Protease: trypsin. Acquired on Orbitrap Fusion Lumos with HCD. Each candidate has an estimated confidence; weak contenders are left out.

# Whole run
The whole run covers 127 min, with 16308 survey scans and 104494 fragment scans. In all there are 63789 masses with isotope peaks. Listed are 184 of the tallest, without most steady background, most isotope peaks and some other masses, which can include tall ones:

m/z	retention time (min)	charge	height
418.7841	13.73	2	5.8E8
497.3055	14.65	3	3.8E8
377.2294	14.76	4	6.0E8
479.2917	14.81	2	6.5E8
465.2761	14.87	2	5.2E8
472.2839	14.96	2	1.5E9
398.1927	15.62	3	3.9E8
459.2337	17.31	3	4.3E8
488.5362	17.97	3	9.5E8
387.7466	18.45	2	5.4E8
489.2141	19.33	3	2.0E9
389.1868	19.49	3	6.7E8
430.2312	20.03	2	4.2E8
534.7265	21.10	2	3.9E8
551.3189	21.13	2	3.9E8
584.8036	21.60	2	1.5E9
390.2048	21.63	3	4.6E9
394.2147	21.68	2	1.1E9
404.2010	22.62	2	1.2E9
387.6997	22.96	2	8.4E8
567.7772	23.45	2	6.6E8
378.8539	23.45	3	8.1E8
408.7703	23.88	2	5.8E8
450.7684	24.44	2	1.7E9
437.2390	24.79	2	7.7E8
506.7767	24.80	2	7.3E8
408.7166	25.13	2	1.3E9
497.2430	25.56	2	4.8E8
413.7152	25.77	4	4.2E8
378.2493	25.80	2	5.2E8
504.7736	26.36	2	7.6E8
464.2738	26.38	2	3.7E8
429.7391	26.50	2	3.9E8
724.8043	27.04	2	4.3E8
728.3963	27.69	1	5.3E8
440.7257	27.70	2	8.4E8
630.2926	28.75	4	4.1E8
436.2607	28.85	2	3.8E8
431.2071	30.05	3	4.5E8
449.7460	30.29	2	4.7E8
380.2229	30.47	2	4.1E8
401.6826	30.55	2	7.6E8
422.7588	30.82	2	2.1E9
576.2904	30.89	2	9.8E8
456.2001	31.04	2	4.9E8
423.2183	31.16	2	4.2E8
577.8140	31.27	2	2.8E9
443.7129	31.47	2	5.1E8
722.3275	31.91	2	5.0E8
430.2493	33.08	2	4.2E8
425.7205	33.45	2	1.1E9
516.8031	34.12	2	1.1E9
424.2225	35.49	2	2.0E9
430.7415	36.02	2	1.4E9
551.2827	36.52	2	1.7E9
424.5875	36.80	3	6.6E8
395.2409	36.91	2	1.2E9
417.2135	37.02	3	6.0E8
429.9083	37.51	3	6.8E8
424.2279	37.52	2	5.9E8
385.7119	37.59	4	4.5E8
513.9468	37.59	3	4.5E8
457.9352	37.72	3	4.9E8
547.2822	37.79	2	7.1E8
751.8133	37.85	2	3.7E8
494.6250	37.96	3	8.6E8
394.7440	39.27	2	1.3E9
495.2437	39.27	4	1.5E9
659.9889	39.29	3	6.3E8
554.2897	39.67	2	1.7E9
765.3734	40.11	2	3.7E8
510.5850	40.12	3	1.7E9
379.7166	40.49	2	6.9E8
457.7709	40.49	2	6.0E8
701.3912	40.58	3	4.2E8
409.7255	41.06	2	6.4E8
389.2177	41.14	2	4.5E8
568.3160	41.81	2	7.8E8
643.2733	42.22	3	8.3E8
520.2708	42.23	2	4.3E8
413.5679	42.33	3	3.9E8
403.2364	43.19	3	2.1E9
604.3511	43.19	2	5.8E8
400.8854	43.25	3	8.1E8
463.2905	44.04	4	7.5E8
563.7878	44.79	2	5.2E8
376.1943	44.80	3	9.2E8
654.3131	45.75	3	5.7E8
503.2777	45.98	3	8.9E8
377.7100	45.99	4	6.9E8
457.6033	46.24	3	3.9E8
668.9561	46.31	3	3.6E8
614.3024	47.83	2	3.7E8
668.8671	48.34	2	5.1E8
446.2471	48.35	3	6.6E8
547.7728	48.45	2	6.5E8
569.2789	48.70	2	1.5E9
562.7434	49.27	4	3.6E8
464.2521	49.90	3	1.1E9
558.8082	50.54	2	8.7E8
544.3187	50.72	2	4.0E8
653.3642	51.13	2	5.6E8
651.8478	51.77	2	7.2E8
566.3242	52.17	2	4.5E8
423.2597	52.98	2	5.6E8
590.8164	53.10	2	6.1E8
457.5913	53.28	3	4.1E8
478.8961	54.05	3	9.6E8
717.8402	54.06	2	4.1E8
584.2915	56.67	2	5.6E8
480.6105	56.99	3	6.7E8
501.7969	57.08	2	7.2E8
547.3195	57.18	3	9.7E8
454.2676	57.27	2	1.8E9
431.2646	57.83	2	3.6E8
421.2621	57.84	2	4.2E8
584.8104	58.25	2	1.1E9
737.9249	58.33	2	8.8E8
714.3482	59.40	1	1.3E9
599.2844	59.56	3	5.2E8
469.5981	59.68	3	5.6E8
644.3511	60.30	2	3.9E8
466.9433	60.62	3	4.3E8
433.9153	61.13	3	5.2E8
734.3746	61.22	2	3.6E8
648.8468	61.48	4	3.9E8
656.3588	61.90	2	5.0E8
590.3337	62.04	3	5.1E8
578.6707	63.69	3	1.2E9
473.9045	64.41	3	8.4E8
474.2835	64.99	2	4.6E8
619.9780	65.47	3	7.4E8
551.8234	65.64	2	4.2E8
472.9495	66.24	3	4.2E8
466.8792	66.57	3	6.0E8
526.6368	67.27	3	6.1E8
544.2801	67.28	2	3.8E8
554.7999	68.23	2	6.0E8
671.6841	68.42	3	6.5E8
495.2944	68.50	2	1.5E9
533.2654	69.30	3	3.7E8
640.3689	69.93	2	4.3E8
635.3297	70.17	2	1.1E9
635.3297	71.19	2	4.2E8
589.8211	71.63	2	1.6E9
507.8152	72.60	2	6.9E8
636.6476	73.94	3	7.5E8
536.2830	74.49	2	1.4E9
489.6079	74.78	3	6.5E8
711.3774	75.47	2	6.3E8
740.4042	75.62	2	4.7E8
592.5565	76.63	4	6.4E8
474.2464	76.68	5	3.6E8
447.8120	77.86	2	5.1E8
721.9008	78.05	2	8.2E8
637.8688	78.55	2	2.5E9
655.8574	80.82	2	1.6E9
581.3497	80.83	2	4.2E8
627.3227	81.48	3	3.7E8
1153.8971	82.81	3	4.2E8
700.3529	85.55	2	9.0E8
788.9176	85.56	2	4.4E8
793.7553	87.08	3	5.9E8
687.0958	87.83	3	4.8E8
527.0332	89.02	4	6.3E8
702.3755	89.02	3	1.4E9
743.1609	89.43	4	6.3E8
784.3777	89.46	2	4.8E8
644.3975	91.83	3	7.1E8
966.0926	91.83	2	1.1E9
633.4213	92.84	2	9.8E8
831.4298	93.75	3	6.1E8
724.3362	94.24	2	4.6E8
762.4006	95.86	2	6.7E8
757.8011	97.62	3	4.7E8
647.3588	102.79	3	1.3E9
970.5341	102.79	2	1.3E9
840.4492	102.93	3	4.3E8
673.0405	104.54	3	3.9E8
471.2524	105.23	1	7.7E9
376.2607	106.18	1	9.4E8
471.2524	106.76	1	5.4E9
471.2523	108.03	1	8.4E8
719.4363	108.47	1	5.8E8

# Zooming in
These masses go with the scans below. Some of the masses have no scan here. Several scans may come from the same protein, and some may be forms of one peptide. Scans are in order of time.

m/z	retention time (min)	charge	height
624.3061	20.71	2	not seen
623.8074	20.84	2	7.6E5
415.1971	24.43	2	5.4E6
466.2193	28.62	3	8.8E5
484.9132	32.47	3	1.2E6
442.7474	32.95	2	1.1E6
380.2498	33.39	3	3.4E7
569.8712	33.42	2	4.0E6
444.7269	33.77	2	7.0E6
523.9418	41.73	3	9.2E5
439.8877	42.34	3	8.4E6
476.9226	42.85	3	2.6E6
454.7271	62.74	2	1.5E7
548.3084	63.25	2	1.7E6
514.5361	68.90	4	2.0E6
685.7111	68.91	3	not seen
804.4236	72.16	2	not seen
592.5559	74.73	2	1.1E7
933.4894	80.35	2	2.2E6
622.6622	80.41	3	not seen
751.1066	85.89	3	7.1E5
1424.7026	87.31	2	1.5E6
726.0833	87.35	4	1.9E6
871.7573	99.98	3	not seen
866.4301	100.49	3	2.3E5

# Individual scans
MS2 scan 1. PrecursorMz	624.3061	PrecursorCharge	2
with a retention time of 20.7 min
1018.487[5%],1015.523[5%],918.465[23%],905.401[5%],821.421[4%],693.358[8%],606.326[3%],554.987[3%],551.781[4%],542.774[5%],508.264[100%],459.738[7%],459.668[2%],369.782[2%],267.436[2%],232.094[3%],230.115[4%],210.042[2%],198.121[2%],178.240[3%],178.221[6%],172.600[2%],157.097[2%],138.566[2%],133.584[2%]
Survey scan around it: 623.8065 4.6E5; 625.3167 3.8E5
Leading candidate: SGSPPQSSGSSIR with an M+1 precursor (prob. 0.99)
Labelled peaks:
| m/z | ion |
|---|---|
| 232.094 | b3 |
| 459.738 | y9++ |
| 508.264 | y10++ |
| 542.774 | y11-H2O++ |
| 551.781 | y11++ |
| 606.326 | y6 |
| 693.358 | y7 |
| 821.421 | y8 |
| 918.465 | y9 |
| 1015.523 | y10 |

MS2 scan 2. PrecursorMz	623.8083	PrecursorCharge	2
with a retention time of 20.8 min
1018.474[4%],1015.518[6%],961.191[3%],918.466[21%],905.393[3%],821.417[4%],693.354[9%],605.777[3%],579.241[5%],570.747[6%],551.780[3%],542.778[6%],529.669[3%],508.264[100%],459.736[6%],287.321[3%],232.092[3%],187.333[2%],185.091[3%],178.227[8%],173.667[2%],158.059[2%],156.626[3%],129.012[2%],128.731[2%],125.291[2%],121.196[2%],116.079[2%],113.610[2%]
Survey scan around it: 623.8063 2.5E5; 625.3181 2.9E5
Leading candidate: SGSPPQSSGSSIR (prob. 0.90)
Labelled peaks:
| m/z | ion |
|---|---|
| 185.091 | internal SP |
| 232.092 | b3 |
| 459.736 | y9++ |
| 508.264 | y10++ |
| 542.778 | y11-H2O++ |
| 551.780 | y11++ |
| 693.354 | y7 |
| 821.417 | y8 |
| 918.466 | y9 |
| 1015.518 | y10 |

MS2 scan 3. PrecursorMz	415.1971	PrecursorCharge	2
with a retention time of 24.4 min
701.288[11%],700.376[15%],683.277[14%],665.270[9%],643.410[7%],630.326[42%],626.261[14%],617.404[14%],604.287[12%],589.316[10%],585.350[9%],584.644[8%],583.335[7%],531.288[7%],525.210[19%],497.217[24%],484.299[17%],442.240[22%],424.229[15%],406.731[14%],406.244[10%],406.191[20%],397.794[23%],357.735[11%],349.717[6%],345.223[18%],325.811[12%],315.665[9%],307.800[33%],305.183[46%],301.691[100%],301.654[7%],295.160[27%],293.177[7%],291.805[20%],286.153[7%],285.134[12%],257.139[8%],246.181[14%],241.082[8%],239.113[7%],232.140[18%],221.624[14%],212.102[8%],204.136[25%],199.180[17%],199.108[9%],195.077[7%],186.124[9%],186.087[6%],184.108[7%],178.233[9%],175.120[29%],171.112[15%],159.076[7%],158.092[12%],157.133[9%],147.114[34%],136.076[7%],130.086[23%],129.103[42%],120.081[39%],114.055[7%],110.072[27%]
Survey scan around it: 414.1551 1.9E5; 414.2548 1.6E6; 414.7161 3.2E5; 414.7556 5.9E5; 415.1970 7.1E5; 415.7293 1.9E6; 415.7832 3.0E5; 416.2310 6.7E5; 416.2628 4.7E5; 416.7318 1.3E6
Leading candidate: (pyro)-QEFHTGK (prob. 0.99)
Labelled peaks:
| m/z | ion |
|---|---|
| 110.072 | H immonium |
| 120.081 | F immonium |
| 129.103 | y1-H2O |
| 130.086 | y1-NH3 |
| 147.114 | y1 |
| 186.124 | y2-H2O |
| 204.136 | y2 |
| 221.624 | y4++ |
| 241.082 | b2 |
| 286.153 | y5-H2O++ |
| 295.160 | y5++ |
| 305.183 | y3 |
| 406.191 | precursor-H2O++ |
| 424.229 | y4-H2O |
| 442.240 | y4 |
| 497.217 | a4 |
| 525.210 | b4 |
| 589.316 | y5 |
| 626.261 | b5 |
| 665.270 | b6-H2O |
| 683.277 | b6 |

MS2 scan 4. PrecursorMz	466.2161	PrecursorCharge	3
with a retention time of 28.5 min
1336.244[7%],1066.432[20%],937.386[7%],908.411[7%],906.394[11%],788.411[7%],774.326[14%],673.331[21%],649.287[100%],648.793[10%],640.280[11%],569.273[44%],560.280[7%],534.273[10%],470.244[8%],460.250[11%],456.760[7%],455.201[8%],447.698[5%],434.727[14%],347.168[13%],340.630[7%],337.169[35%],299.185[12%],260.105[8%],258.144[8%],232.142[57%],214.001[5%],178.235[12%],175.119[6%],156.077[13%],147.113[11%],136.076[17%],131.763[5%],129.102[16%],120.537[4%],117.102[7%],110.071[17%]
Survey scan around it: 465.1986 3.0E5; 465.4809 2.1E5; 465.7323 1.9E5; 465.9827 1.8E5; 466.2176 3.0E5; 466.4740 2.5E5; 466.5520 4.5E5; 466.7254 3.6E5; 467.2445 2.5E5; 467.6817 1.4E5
Leading candidate: VC(cam)NRN(deam)EYLDGR (prob. 0.70); else VC(cam)N(deam)RNEYLDGR (prob. 0.30)
Too few site-determining ions to place the modification firmly.
Labelled peaks under the best match:
| m/z | ion |
|---|---|
| 136.076 | Y immonium |
| 175.119 | y1 |
| 232.142 | y2 |
| 260.105 | b2 |
| 347.168 | y3 |
| 460.250 | y4 |
| 569.273 | y9++ |
| 640.280 | y10-H2O++ |
| 649.287 | y10++ |
| 774.326 | b6 |
| 937.386 | b7 |

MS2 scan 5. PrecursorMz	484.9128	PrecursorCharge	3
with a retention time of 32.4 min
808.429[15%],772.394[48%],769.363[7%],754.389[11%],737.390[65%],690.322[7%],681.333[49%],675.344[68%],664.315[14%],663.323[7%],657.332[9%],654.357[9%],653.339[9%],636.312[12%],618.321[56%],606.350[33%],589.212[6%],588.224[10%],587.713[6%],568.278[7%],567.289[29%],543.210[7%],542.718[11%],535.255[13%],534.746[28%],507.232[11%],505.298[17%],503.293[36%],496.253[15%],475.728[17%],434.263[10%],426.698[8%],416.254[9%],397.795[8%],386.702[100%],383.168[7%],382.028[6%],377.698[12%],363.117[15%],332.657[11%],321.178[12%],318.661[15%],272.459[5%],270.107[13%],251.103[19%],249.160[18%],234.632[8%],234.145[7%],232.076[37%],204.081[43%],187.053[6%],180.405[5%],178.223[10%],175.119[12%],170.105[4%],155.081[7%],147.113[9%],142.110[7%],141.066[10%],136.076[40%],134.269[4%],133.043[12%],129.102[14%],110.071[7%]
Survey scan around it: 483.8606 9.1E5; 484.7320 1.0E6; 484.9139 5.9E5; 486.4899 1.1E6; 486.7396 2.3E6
Leading candidate: ASHGLTNPGDSQLR (prob. 0.99)
Labelled peaks:
| m/z | ion |
|---|---|
| 110.071 | H immonium |
| 141.066 | b2-H2O |
| 155.081 | internal PG |
| 175.119 | y1 |
| 270.107 | internal PGD |
| 332.657 | b7-NH3++ |
| 377.698 | y7-H2O++ |
| 386.702 | y7++ |
| 503.293 | y4 |
| 567.289 | b6 |
| 618.321 | y5 |
| 653.339 | a7 |
| 657.332 | y6-H2O |
| 663.323 | b7-H2O |
| 675.344 | y6 |
| 681.333 | b7 |
| 754.389 | y7-H2O |
| 772.394 | y7 |
Probable co-eluting peptide: C(cam)AMTALSSK, 2+, precursor 484.73. Ions: y1 147.113, b2 232.076, y2 234.145, y3 321.178, b3 363.117, y4 434.263, y5 505.298, y6 606.350, y7 737.390, y8 808.429

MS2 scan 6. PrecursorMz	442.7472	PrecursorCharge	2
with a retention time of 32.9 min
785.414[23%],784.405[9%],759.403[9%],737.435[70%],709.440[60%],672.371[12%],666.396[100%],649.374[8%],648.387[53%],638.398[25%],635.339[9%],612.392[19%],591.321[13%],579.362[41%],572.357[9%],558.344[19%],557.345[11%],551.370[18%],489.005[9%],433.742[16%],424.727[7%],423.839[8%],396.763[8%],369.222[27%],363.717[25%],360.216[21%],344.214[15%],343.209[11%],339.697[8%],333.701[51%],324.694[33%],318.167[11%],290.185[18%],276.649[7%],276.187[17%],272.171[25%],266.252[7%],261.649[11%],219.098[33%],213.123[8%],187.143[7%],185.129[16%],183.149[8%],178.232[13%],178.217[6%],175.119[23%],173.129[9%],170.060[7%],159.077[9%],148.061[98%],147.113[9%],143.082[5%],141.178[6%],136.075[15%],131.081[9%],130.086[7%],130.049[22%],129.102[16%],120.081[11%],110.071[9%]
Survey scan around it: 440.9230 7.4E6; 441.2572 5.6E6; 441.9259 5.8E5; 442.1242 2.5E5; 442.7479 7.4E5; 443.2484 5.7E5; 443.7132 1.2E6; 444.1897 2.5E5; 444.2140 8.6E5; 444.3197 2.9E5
Leading candidate: (+26)-VSRPLSAE (prob. 0.75)
Labelled peaks:
| m/z | ion |
|---|---|
| 130.049 | y1-H2O |
| 131.081 | internal SA-CO |
| 148.061 | y1 |
| 159.077 | internal SA |
| 185.129 | a2 |
| 213.123 | b2 |
| 219.098 | y2 |
| 290.185 | b5++ |
| 324.694 | b6-H2O++ |
| 333.701 | b6++ |
| 360.216 | b7-H2O++ |
| 369.222 | b3 |
| 433.742 | precursor-H2O++ |
| 551.370 | a5 |
| 579.362 | b5 |
| 638.398 | a6 |
| 648.387 | b6-H2O |
| 649.374 | b6-NH3 |
| 666.396 | b6 |
| 672.371 | y6 |
| 709.440 | a7 |
| 737.435 | b7 |
| 759.403 | y7 |

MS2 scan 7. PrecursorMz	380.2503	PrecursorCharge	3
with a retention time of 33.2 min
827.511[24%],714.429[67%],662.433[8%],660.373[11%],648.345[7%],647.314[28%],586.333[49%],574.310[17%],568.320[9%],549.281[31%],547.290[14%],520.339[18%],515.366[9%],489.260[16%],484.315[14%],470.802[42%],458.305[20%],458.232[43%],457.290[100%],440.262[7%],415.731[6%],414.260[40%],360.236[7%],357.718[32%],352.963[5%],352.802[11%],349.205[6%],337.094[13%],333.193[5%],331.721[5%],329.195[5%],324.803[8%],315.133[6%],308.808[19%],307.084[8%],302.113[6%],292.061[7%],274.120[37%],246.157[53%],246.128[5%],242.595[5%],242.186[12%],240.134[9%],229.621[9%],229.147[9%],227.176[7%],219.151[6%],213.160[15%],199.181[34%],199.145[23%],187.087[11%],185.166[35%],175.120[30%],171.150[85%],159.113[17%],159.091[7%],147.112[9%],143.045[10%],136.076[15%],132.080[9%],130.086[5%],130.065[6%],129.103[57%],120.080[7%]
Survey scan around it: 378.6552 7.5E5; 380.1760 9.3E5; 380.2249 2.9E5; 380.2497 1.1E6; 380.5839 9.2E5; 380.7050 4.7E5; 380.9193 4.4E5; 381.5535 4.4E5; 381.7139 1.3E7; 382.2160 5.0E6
Leading candidate: VVLLKEPGKR (prob. 0.99)
Labelled peaks:
| m/z | ion |
|---|---|
| 171.150 | a2 |
| 175.120 | y1 |
| 185.166 | internal VL-CO |
| 199.145 | b2 |
| 199.181 | internal LL-CO |
| 213.160 | internal VL |
| 227.176 | internal LL |
| 229.147 | y4++ |
| 242.186 | internal LK |
| 349.205 | y6-NH3++ |
| 357.718 | y6++ |
| 360.236 | y3 |
| 414.260 | y7++ |
| 440.262 | y4-NH3 |
| 457.290 | y4 |
| 470.802 | y8++ |
| 484.315 | internal LLKE |
| 520.339 | y9++ |
| 568.320 | y5-H2O |
| 586.333 | y5 |
| 714.429 | y6 |
| 827.511 | y7 |

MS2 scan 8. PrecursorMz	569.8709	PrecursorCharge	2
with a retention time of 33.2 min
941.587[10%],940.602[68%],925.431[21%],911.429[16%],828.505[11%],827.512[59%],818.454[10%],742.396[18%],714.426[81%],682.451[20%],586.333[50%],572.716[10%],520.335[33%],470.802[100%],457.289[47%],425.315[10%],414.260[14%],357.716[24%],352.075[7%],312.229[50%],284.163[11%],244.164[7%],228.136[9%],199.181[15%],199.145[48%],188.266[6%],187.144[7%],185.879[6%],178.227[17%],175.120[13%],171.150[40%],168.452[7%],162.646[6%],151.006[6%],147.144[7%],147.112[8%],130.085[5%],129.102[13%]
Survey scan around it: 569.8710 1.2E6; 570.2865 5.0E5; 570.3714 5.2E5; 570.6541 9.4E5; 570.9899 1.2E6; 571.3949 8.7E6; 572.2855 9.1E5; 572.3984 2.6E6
Same neutral mass as scan 7, in a different charge state and at about the same time. Shared peaks include scan 7's y4, y5, y6, y6++, y7, y7++, y8++ and y9++.
Leading candidate: VVLLKEPGKR (prob. 0.99)
Labelled peaks:
| m/z | ion |
|---|---|
| 171.150 | a2 |
| 175.120 | y1 |
| 199.145 | b2 |
| 312.229 | b3 |
| 357.716 | y6++ |
| 414.260 | y7++ |
| 425.315 | b4 |
| 457.289 | y4 |
| 470.802 | y8++ |
| 520.335 | y9++ |
| 586.333 | y5 |
| 682.451 | b6 |
| 714.426 | y6 |
| 827.512 | y7 |
| 940.602 | y8 |

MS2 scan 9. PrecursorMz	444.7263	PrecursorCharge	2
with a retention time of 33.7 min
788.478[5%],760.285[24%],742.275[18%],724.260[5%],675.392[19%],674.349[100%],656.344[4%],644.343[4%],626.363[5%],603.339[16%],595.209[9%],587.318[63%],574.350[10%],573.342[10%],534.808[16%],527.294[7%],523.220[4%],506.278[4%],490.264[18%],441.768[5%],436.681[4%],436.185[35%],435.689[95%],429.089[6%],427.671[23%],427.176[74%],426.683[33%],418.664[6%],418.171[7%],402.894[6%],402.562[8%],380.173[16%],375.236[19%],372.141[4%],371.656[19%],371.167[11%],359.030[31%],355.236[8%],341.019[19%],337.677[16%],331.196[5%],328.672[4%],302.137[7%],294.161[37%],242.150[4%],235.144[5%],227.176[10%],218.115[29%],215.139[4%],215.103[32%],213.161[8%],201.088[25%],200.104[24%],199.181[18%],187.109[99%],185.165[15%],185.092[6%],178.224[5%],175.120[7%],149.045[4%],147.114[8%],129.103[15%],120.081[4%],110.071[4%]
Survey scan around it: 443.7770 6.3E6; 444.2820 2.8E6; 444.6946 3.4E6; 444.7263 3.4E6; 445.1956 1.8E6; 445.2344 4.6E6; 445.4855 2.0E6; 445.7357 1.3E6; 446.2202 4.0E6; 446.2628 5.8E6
Leading candidate: DVSPDSLR (prob. 0.98)
Labelled peaks:
| m/z | ion |
|---|---|
| 175.120 | y1 |
| 187.109 | a2 |
| 215.103 | b2 |
| 294.161 | y5++ |
| 302.137 | b3 |
| 328.672 | y6-H2O++ |
| 337.677 | y6++ |
| 375.236 | y3 |
| 490.264 | y4 |
| 587.318 | y5 |
| 656.344 | y6-H2O |
| 674.349 | y6 |

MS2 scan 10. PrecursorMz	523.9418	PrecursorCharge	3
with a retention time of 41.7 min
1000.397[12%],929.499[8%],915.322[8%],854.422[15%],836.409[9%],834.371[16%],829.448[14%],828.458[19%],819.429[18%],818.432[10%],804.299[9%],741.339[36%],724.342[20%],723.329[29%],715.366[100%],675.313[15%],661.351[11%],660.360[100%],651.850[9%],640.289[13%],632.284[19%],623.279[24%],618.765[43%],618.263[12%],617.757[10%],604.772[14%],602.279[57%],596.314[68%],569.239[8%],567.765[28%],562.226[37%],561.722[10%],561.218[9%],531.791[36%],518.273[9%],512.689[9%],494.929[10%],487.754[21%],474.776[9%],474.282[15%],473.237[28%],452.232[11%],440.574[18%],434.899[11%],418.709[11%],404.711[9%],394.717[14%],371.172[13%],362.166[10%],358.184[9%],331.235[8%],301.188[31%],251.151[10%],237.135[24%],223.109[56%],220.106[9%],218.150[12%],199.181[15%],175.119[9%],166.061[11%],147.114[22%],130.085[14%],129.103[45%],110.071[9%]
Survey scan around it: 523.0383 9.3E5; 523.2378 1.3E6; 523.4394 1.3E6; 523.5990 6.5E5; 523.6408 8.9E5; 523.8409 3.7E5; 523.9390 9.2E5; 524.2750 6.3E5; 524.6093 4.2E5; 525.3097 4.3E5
Leading candidate: SYKEN(deam)RELFINR (prob. 0.55); else SYKENRELFIN(deam)R (prob. 0.05)
Too few site-determining ions to place the modification firmly.
Labelled peaks under the best match:
| m/z | ion |
|---|---|
| 175.119 | y1 |
| 223.109 | a2 |
| 362.166 | b3-NH3 |
| 440.574 | y10+++ |
| 474.282 | y7++ |
| 494.929 | y11+++ |
| 518.273 | precursor-NH3+++ |
| 531.791 | y8++ |
| 596.314 | y9++ |
| 623.279 | b5 |
| 651.850 | y10-NH3++ |
| 660.360 | y10++ |

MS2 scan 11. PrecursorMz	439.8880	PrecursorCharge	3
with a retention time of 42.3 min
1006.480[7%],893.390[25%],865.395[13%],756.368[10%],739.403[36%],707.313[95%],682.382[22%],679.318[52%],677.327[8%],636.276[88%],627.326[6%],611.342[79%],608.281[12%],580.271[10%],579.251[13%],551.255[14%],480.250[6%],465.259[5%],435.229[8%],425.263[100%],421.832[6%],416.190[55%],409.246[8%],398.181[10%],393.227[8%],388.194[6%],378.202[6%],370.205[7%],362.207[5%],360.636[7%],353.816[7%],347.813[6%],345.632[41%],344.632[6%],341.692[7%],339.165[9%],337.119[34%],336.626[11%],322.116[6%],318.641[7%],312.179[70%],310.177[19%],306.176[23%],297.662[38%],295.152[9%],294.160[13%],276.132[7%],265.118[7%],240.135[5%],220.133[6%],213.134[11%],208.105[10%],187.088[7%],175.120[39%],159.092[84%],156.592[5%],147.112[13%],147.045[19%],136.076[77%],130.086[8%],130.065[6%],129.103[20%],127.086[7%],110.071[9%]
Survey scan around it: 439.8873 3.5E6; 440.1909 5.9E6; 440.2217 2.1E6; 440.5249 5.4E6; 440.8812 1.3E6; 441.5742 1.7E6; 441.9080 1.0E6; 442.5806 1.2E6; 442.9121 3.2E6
Leading candidate: RDGSYGAWLHR (prob. 0.99)
Labelled peaks:
| m/z | ion |
|---|---|
| 110.071 | H immonium |
| 136.076 | Y immonium |
| 156.592 | y2++ |
| 159.092 | W immonium |
| 175.120 | y1 |
| 213.134 | y3++ |
| 295.152 | y2-NH3 |
| 297.662 | y4-NH3++ |
| 306.176 | y4++ |
| 312.179 | y2 |
| 318.641 | b6++ |
| 341.692 | y5++ |
| 370.205 | y6++ |
| 388.194 | a4 |
| 398.181 | b4-H2O |
| 416.190 | b4 |
| 425.263 | y3 |
| 551.255 | a5 |
| 579.251 | b5 |
| 608.281 | a6 |
| 611.342 | y4 |
| 636.276 | b6 |
| 679.318 | a7 |
| 682.382 | y5 |
| 707.313 | b7 |
| 739.403 | y6 |
| 865.395 | a8 |
| 893.390 | b8 |
| 1006.480 | b9 |

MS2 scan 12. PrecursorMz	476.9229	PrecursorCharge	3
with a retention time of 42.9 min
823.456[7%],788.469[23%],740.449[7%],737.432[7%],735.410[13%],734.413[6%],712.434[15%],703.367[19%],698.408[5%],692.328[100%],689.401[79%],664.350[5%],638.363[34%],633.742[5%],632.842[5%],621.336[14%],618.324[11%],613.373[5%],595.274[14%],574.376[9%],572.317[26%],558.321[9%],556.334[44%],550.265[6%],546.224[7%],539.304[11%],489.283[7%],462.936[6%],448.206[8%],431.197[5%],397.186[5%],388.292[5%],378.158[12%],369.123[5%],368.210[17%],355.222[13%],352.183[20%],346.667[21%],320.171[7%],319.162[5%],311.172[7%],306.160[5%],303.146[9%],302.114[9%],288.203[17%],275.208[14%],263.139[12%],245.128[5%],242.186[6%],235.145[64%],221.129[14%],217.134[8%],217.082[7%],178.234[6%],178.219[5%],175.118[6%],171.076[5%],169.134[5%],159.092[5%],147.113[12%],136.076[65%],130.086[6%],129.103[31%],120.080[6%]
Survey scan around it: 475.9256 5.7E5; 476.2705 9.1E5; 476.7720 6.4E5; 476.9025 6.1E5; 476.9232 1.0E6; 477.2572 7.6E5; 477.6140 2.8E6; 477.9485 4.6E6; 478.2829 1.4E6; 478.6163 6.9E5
Leading candidate: LKGPQNVPFEGDK (prob. 0.99)
Labelled peaks:
| m/z | ion |
|---|---|
| 120.080 | F immonium |
| 129.103 | y1-H2O |
| 130.086 | y1-NH3 |
| 147.113 | y1 |
| 242.186 | b2 |
| 311.172 | b6-NH3++ |
| 319.162 | y3 |
| 346.667 | y6++ |
| 397.186 | internal GPQN |
| 448.206 | y4 |
| 546.224 | internal PFEGD |
| 595.274 | y5 |
| 621.336 | b6-NH3 |
| 638.363 | b6 |
| 692.328 | y6 |
| 737.432 | b7 |
Probable co-eluting peptide: YVDWIKK, 2+, precursor 476.27. Ions: b2 263.139, y2 275.208, y3 388.292, y4 574.376, y5 689.401, y6 788.469

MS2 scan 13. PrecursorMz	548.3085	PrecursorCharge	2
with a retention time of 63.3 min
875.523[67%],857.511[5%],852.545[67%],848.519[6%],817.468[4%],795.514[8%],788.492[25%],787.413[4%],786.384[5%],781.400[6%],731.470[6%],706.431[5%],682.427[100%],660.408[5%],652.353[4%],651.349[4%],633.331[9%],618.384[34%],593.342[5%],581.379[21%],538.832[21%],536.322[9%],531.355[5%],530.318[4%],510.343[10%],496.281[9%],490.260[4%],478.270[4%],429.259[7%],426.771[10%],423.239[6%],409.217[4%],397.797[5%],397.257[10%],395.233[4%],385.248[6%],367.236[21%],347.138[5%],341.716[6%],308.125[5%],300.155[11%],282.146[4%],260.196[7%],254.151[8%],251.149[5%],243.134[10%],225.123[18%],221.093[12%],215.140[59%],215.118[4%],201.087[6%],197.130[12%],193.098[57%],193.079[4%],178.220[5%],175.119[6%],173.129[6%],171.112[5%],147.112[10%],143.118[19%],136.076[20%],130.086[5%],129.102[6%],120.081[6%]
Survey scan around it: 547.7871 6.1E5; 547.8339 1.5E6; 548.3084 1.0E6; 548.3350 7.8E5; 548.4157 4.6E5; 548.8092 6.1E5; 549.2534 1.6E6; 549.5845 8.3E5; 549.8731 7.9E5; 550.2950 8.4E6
Leading candidate: GYSGISLGTLK (prob. 0.99)
Labelled peaks:
| m/z | ion |
|---|---|
| 129.102 | y1-H2O |
| 130.086 | y1-NH3 |
| 136.076 | Y immonium |
| 147.112 | y1 |
| 193.098 | a2 |
| 221.093 | b2 |
| 260.196 | y2 |
| 308.125 | b3 |
| 347.138 | b4-H2O |
| 385.248 | internal LGTL |
| 429.259 | y9-H2O++ |
| 531.355 | y5 |
| 618.384 | y6 |
| 731.470 | y7 |
| 788.492 | y8 |
| 857.511 | y9-H2O |
| 875.523 | y9 |
Probable co-eluting peptide: ELGITALHIK, 2+, precursor 547.83. Ions: b2 243.134, b3 300.155, y3 397.257, y4 510.343, y5 581.379, y6 682.427, y7 795.514

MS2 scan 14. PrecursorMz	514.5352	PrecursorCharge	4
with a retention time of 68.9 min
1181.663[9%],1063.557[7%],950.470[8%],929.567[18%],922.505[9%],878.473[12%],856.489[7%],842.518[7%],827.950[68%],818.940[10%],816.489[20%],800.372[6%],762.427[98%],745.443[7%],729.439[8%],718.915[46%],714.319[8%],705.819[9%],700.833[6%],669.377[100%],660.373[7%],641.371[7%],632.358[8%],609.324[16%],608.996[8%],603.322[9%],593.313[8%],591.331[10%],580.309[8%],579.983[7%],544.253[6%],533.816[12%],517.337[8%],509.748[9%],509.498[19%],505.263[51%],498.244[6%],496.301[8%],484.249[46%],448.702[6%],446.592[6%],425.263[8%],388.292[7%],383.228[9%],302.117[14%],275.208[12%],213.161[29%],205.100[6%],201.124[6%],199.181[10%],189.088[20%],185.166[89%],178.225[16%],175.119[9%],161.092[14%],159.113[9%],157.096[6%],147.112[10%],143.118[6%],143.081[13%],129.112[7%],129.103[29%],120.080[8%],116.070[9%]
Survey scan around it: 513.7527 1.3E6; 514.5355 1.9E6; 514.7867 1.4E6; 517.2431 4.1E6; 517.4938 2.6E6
Leading candidate: VISTMSVGVDHLALDEIKK (prob. 0.99)
Labelled peaks:
| m/z | ion |
|---|---|
| 129.103 | y1-H2O |
| 147.112 | y1 |
| 157.096 | internal VG |
| 161.092 | internal ST-CO |
| 185.166 | a2 |
| 189.088 | internal ST |
| 201.124 | internal IS |
| 213.161 | b2 |
| 275.208 | y2 |
| 383.228 | b4-H2O |
| 388.292 | y3 |
| 446.592 | y12+++ |
| 517.337 | y4 |
| 533.816 | y9++ |
| 591.331 | y10++ |
| 632.358 | y5 |
| 660.373 | y12-H2O++ |
| 669.377 | y12++ |
| 718.915 | y13++ |
| 745.443 | y6 |
| 762.427 | y14++ |
| 816.489 | y7 |
| 818.940 | y15-H2O++ |
| 827.950 | y15++ |
| 878.473 | y16++ |
| 929.567 | y8 |
| 1181.663 | y10 |

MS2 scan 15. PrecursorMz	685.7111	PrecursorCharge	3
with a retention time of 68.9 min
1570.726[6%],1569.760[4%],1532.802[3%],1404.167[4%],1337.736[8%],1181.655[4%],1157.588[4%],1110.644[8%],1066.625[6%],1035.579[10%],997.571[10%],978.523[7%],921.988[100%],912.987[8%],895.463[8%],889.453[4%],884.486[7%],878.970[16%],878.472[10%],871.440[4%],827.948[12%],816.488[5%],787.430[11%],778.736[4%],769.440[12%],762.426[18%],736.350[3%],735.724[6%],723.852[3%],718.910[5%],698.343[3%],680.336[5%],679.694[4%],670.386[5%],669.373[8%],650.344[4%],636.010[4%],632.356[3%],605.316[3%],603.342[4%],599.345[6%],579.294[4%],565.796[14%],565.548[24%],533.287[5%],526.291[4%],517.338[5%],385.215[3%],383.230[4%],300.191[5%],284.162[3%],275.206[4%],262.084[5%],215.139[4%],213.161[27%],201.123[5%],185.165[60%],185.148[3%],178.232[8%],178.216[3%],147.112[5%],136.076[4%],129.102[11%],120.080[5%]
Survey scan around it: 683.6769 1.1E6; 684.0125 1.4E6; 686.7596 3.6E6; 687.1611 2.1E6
The same neutral mass as scan 14, at another charge and at about the same time. The peaks in common include that scan's y5, y7, y10, y12++, y13++, y14++, y15++ and y16++.
Leading candidate: VISTMSVGVDHLALDEIKK (prob. 0.99)
Labelled peaks:
| m/z | ion |
|---|---|
| 129.102 | y1-H2O |
| 147.112 | y1 |
| 185.165 | a2 |
| 201.123 | internal IS |
| 213.161 | b2 |
| 275.206 | y2 |
| 300.191 | b3 |
| 383.230 | b4-H2O |
| 517.338 | y4 |
| 632.356 | y5 |
| 669.373 | y12++ |
| 679.694 | precursor-H2O+++ |
| 718.910 | y13++ |
| 762.426 | y14++ |
| 816.488 | y7 |
| 827.948 | y15++ |
| 878.472 | y16++ |
| 878.970 | y16++ iso1 |
| 912.987 | y17-H2O++ |
| 921.988 | y17++ |
| 978.523 | y18++ |
| 1066.625 | y9 |
| 1181.655 | y10 |
| 1337.736 | y12 |

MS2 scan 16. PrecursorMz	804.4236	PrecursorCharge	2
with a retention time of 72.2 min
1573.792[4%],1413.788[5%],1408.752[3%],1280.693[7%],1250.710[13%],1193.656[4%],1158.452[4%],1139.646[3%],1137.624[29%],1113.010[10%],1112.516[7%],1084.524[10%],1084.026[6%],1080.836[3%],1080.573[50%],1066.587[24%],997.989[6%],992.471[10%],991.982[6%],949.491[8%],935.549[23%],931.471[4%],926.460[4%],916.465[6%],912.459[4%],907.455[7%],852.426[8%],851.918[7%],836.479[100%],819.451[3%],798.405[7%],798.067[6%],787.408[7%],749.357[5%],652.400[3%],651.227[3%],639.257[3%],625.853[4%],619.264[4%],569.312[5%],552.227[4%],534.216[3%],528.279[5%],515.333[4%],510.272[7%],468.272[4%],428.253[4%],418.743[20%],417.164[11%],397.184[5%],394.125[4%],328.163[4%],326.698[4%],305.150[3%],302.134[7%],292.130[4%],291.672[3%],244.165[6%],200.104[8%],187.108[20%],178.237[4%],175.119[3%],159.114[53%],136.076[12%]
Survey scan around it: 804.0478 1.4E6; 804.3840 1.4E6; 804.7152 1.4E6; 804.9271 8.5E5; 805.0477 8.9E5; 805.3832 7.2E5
Leading candidate: AQQSLPELSNHASIL (prob. 0.65)
Labelled peaks:
| m/z | ion |
|---|---|
| 200.104 | b2 |
| 328.163 | b3 |
| 397.184 | b4-H2O |
| 510.272 | b5-H2O |
| 528.279 | b5 |
| 1080.573 | y10 |
| 1193.656 | y11 |
| 1280.693 | y12 |
| 1408.752 | y13 |

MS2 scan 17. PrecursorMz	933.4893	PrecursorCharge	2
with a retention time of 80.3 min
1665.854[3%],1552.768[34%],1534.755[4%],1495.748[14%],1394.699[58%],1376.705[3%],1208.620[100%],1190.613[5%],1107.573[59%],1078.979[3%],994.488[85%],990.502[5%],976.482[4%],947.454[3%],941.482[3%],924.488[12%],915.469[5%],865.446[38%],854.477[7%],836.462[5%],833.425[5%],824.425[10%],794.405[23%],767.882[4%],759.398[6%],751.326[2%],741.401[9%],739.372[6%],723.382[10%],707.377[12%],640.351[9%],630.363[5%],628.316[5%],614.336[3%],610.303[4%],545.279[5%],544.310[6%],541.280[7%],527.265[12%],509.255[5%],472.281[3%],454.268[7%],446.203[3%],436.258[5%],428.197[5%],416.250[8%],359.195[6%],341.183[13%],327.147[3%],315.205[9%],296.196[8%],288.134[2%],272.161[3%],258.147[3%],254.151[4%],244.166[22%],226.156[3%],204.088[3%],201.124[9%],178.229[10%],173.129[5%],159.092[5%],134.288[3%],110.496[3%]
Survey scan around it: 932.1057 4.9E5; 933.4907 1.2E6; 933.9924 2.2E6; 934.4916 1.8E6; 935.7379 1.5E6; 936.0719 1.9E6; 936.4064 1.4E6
Leading candidate: ISIGTWTIEASYQTAPK (prob. 0.99)
Labelled peaks:
| m/z | ion |
|---|---|
| 159.092 | W immonium |
| 173.129 | a2 |
| 201.124 | b2 |
| 226.156 | y2-H2O |
| 244.166 | y2 |
| 254.151 | internal IGT-H2O |
| 258.147 | internal SIG |
| 272.161 | internal IGT |
| 288.134 | internal TW |
| 296.196 | b3-H2O |
| 315.205 | y3 |
| 359.195 | internal SIGT |
| 416.250 | y4 |
| 446.203 | internal GTWT |
| 454.268 | b5-H2O |
| 472.281 | b5 |
| 544.310 | y5 |
| 545.279 | y10-H2O++ |
| 640.351 | b6-H2O |
| 707.377 | y6 |
| 739.372 | y13-H2O++ |
| 741.401 | b7-H2O |
| 759.398 | b7 |
| 767.882 | y14-H2O++ |
| 794.405 | y7 |
| 824.425 | y15-H2O++ |
| 833.425 | y15++ |
| 854.477 | b8-H2O |
| 865.446 | y8 |
| 924.488 | precursor-H2O++ |
| 976.482 | y9-H2O |
| 994.488 | y9 |
| 1107.573 | y10 |
| 1190.613 | y11-H2O |
| 1208.620 | y11 |
| 1394.699 | y12 |
| 1495.748 | y13 |
| 1534.755 | b14-NH3 |
| 1552.768 | y14 |
| 1665.854 | y15 |

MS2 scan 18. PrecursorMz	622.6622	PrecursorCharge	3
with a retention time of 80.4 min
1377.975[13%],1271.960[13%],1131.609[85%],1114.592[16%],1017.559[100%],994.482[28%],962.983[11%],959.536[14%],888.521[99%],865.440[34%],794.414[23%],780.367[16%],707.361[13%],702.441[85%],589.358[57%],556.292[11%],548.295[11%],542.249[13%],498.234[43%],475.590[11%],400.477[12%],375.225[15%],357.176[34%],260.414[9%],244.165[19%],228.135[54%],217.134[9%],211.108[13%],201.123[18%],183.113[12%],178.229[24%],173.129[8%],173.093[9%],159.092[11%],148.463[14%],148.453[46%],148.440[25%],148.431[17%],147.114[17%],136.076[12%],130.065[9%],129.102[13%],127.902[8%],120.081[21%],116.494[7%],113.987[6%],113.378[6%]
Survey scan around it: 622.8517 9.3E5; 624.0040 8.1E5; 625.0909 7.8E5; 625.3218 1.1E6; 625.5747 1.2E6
Same neutral mass as scan 17, in a different charge state and at about the same time. Recurring here: that scan's b2, y2, y8 and y9.
Leading candidate: ISIGTWTIEASYQTAPK (prob. 0.90)
Labelled peaks:
| m/z | ion |
|---|---|
| 129.102 | y1-H2O |
| 136.076 | Y immonium |
| 147.114 | y1 |
| 159.092 | W immonium |
| 173.129 | a2 |
| 183.113 | b2-H2O |
| 201.123 | b2 |
| 244.165 | y2 |
| 865.440 | y8 |
| 994.482 | y9 |
Probable co-eluting peptide: INEWLTLVEK, 2+, precursor 622.85. Ions: b2 228.135, b3 357.176, y3 375.225, y5 589.358, y6 702.441, y7 888.521, y8 1017.559, y9 1131.609

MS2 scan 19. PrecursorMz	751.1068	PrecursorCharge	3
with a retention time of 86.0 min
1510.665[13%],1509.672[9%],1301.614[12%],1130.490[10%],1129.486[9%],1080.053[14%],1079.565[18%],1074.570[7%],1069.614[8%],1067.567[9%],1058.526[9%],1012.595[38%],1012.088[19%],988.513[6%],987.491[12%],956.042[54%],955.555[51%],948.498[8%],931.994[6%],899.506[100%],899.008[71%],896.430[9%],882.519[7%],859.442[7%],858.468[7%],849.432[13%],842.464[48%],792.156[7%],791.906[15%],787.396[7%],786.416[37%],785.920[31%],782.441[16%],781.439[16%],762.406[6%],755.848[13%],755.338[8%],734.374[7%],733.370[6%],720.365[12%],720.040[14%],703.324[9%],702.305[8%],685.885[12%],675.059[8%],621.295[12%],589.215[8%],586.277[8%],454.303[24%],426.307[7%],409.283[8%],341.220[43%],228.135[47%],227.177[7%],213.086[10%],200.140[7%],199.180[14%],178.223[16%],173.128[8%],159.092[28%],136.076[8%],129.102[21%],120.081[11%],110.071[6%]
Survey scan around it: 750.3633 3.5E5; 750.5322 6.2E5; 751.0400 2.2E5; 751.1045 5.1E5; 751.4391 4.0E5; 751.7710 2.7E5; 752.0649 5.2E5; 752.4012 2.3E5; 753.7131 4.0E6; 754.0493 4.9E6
Leading candidate: LNIIIIAEGAIDRNGKPISSR with an M+1 precursor (prob. 0.90)
Labelled peaks:
| m/z | ion |
|---|---|
| 200.140 | a2 |
| 228.135 | b2 |
| 341.220 | b3 |
| 426.307 | a4 |
| 454.303 | b4 |
| 675.059 | y19+++ |
| 685.885 | y13++ |
| 782.441 | b15++ |
| 785.920 | y15++ |
| 786.416 | y15++ iso1 |
| 842.464 | y16++ |
| 858.468 | y8 |
| 899.008 | y17++ |
| 899.506 | y17++ iso1 |
| 955.555 | y18++ |
| 1012.088 | y19++ |
| 1012.595 | y19++ iso1 |

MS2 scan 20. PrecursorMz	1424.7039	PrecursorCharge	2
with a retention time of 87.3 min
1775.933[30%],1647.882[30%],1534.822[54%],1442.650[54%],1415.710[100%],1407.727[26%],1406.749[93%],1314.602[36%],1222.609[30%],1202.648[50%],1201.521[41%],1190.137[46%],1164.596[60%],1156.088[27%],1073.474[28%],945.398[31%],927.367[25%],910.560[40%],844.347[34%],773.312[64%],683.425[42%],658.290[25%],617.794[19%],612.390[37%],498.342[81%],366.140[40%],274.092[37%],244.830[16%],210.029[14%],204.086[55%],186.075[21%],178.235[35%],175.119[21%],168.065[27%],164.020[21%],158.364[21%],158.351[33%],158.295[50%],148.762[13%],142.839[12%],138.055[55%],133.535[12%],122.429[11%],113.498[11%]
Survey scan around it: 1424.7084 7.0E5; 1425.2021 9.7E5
Leading candidate: IYEDHDATQQLQGFYEQVANPLLR (prob. 0.99)
Labelled peaks:
| m/z | ion |
|---|---|
| 175.119 | y1 |
| 498.342 | y4 |
| 612.390 | y5 |
| 658.290 | b5 |
| 683.425 | y6 |
| 773.312 | b6 |
| 844.347 | b7 |
| 910.560 | y8 |
| 927.367 | b8-H2O |
| 945.398 | b8 |
| 1073.474 | b9 |
| 1156.088 | y20-NH3++ |
| 1164.596 | y20++ |
| 1201.521 | b10 |
| 1202.648 | y10 |
| 1314.602 | b11 |
| 1406.749 | y12 |
| 1415.710 | precursor-H2O++ |
| 1442.650 | b12 |
| 1534.822 | y13 |
| 1647.882 | y14 |
| 1775.933 | y15 |

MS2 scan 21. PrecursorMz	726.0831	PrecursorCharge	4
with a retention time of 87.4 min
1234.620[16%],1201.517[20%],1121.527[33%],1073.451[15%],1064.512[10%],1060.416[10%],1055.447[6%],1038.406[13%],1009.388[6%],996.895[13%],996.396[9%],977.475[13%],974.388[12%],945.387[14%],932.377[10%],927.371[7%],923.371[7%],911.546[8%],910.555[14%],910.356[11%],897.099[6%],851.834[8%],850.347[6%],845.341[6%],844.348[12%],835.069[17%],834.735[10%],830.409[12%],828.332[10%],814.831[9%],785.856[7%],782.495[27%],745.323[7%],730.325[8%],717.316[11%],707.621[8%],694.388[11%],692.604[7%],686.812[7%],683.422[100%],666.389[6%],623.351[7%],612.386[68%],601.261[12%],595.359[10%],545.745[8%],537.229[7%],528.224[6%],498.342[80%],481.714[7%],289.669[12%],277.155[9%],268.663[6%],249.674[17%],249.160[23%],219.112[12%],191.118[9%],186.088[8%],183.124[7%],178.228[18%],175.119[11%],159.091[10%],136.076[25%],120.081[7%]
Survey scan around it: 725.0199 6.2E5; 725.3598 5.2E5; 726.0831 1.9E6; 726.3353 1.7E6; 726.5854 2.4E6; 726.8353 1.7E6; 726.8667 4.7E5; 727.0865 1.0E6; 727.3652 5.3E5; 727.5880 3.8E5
Relative to scan 20, this peptide measures about 52.91 Da heavier. Recurring here: that scan's b8, b9, b10, y1, y4, y5, y6 and y8.
Leading candidate: IYEDHDATQQLQGFYEQVANPLLR, carrying an iron(III) ion in place of three protons (+52.911 Da) at an undetermined site (prob. 0.90)
Labelled peaks:
| m/z | ion |
|---|---|
| 120.081 | F immonium |
| 136.076 | Y immonium |
| 175.119 | y1 |
| 186.088 | internal QG |
| 249.160 | a2 |
| 249.674 | y4++ |
| 277.155 | b2 |
| 498.342 | y4 |
| 528.224 | b9-H2O++ |
| 537.229 | b9++ |
| 595.359 | y5-NH3 |
| 601.261 | b10++ |
| 612.386 | y5 |
| 666.389 | y6-NH3 |
| 683.422 | y6 |
| 730.325 | y12++ |
| 782.495 | y7 |
| 785.856 | y13-NH3++ |
| 844.348 | b7 |
| 910.555 | y8 |
| 927.371 | b8-H2O |
| 945.387 | b8 |
| 996.396 | b16++ |
| 996.895 | b16++ iso1 |
| 1055.447 | b9-H2O |
| 1060.416 | b17++ |
| 1073.451 | b9 |
| 1201.517 | b10 |

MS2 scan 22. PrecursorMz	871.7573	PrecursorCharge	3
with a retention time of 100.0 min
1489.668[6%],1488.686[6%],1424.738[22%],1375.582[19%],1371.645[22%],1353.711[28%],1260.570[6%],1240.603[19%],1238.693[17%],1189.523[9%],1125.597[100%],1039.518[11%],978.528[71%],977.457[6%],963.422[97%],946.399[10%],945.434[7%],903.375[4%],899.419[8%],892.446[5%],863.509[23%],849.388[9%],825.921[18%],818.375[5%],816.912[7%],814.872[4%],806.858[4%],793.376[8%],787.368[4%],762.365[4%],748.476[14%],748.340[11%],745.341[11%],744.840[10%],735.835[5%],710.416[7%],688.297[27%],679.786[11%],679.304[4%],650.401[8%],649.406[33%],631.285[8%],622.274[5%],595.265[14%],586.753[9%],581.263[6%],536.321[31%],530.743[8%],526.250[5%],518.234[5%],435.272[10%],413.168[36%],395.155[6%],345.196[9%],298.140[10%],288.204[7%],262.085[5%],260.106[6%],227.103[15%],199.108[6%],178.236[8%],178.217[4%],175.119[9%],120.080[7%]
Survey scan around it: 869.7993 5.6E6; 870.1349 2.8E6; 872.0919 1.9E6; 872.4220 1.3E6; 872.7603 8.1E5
Leading candidate: KGM(ox)GQTETNPEADLFDDVITFIR (prob. 0.99)
Labelled peaks:
| m/z | ion |
|---|---|
| 120.080 | F immonium |
| 175.119 | y1 |
| 199.108 | internal PE-CO |
| 227.103 | internal PE |
| 262.085 | internal GM(ox)G |
| 288.204 | y2 |
| 298.140 | internal PEA |
| 413.168 | internal PEAD |
| 435.272 | y3 |
| 518.234 | b5 |
| 526.250 | internal PEADL |
| 530.743 | b10++ |
| 536.321 | y4 |
| 586.753 | b11-NH3++ |
| 595.265 | b11++ |
| 622.274 | b12-NH3++ |
| 649.406 | y5 |
| 679.304 | b13-H2O++ |
| 679.786 | b13-NH3++ |
| 688.297 | b13++ |
| 735.835 | b14-H2O++ |
| 744.840 | b14++ |
| 745.341 | b14++ iso1 |
| 748.340 | b7 |
| 748.476 | y6 |
| 816.912 | y14-H2O++ |
| 818.375 | b15++ |
| 825.921 | y14++ |
| 849.388 | b8 |
| 863.509 | y7 |
| 946.399 | b9-NH3 |
| 963.422 | b9 |
| 978.528 | y8 |
| 1039.518 | y18-H2O++ |
| 1125.597 | y9 |
| 1189.523 | b11 |
| 1238.693 | y10 |
| 1260.570 | b12 |
| 1353.711 | y11 |
| 1375.582 | b13 |
| 1424.738 | y12 |
| 1488.686 | b14 |

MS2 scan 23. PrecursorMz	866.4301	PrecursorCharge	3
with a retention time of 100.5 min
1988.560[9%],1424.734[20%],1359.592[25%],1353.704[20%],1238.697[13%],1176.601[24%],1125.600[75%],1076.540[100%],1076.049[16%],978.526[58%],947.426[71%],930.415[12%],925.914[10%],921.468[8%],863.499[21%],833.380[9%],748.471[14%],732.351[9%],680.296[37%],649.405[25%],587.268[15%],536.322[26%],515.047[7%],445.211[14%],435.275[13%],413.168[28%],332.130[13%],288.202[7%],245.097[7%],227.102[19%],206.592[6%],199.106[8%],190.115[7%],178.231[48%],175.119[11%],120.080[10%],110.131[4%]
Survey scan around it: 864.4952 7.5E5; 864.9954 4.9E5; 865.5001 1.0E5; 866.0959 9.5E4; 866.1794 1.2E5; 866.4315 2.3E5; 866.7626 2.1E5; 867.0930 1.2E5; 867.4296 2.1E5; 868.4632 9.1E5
Relative to scan 22, the neutral mass is about 15.98 Da lighter. The peaks in common include that scan's y5, y6, y7, y8, y9, y10, y11 and y12. Shifted by that mass, divided by the ion's charge: that scan's b9 to 947.426, b11++ to 587.268, b13 to 1359.592, b13++ to 680.296.
Leading candidate: KGMGQTETNPEADLFDDVITFIR (prob. 0.99)
Labelled peaks:
| m/z | ion |
|---|---|
| 120.080 | F immonium |
| 175.119 | y1 |
| 199.106 | internal PE-CO |
| 227.102 | internal PE |
| 288.202 | y2 |
| 413.168 | internal PEAD |
| 435.275 | y3 |
| 536.322 | y4 |
| 587.268 | b11++ |
| 649.405 | y5 |
| 680.296 | b13++ |
| 748.471 | y6 |
| 833.380 | b8 |
| 863.499 | y7 |
| 930.415 | b9-NH3 |
| 947.426 | b9 |
| 978.526 | y8 |
| 1125.600 | y9 |
| 1238.697 | y10 |
| 1353.704 | y11 |
| 1359.592 | b13 |
| 1424.734 | y12 |

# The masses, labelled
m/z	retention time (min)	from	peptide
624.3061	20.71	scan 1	SGSPPQSSGSSIR with an M+1 precursor
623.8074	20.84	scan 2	SGSPPQSSGSSIR
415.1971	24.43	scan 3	(pyro)-QEFHTGK
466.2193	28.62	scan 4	VC(cam)NRN(deam)EYLDGR (site uncertain)
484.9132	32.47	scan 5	ASHGLTNPGDSQLR
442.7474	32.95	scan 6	(+26)-VSRPLSAE (uncertain)
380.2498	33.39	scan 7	VVLLKEPGKR
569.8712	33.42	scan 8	VVLLKEPGKR
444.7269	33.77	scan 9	DVSPDSLR
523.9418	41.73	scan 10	SYKEN(deam)RELFINR (uncertain)
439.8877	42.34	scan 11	RDGSYGAWLHR
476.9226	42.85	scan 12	LKGPQNVPFEGDK
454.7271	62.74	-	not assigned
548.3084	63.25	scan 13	GYSGISLGTLK
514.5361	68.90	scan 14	VISTMSVGVDHLALDEIKK
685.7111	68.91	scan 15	VISTMSVGVDHLALDEIKK
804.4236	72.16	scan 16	AQQSLPELSNHASIL (uncertain)
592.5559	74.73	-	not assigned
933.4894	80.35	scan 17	ISIGTWTIEASYQTAPK
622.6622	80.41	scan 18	ISIGTWTIEASYQTAPK
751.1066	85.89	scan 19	LNIIIIAEGAIDRNGKPISSR with an M+1 precursor
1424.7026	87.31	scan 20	IYEDHDATQQLQGFYEQVANPLLR
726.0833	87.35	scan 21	IYEDHDATQQLQGFYEQVANPLLR with an iron(III) ion in place of three protons (+52.911 Da); the site is not settled
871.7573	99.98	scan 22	KGM(ox)GQTETNPEADLFDDVITFIR
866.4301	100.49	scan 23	KGMGQTETNPEADLFDDVITFIR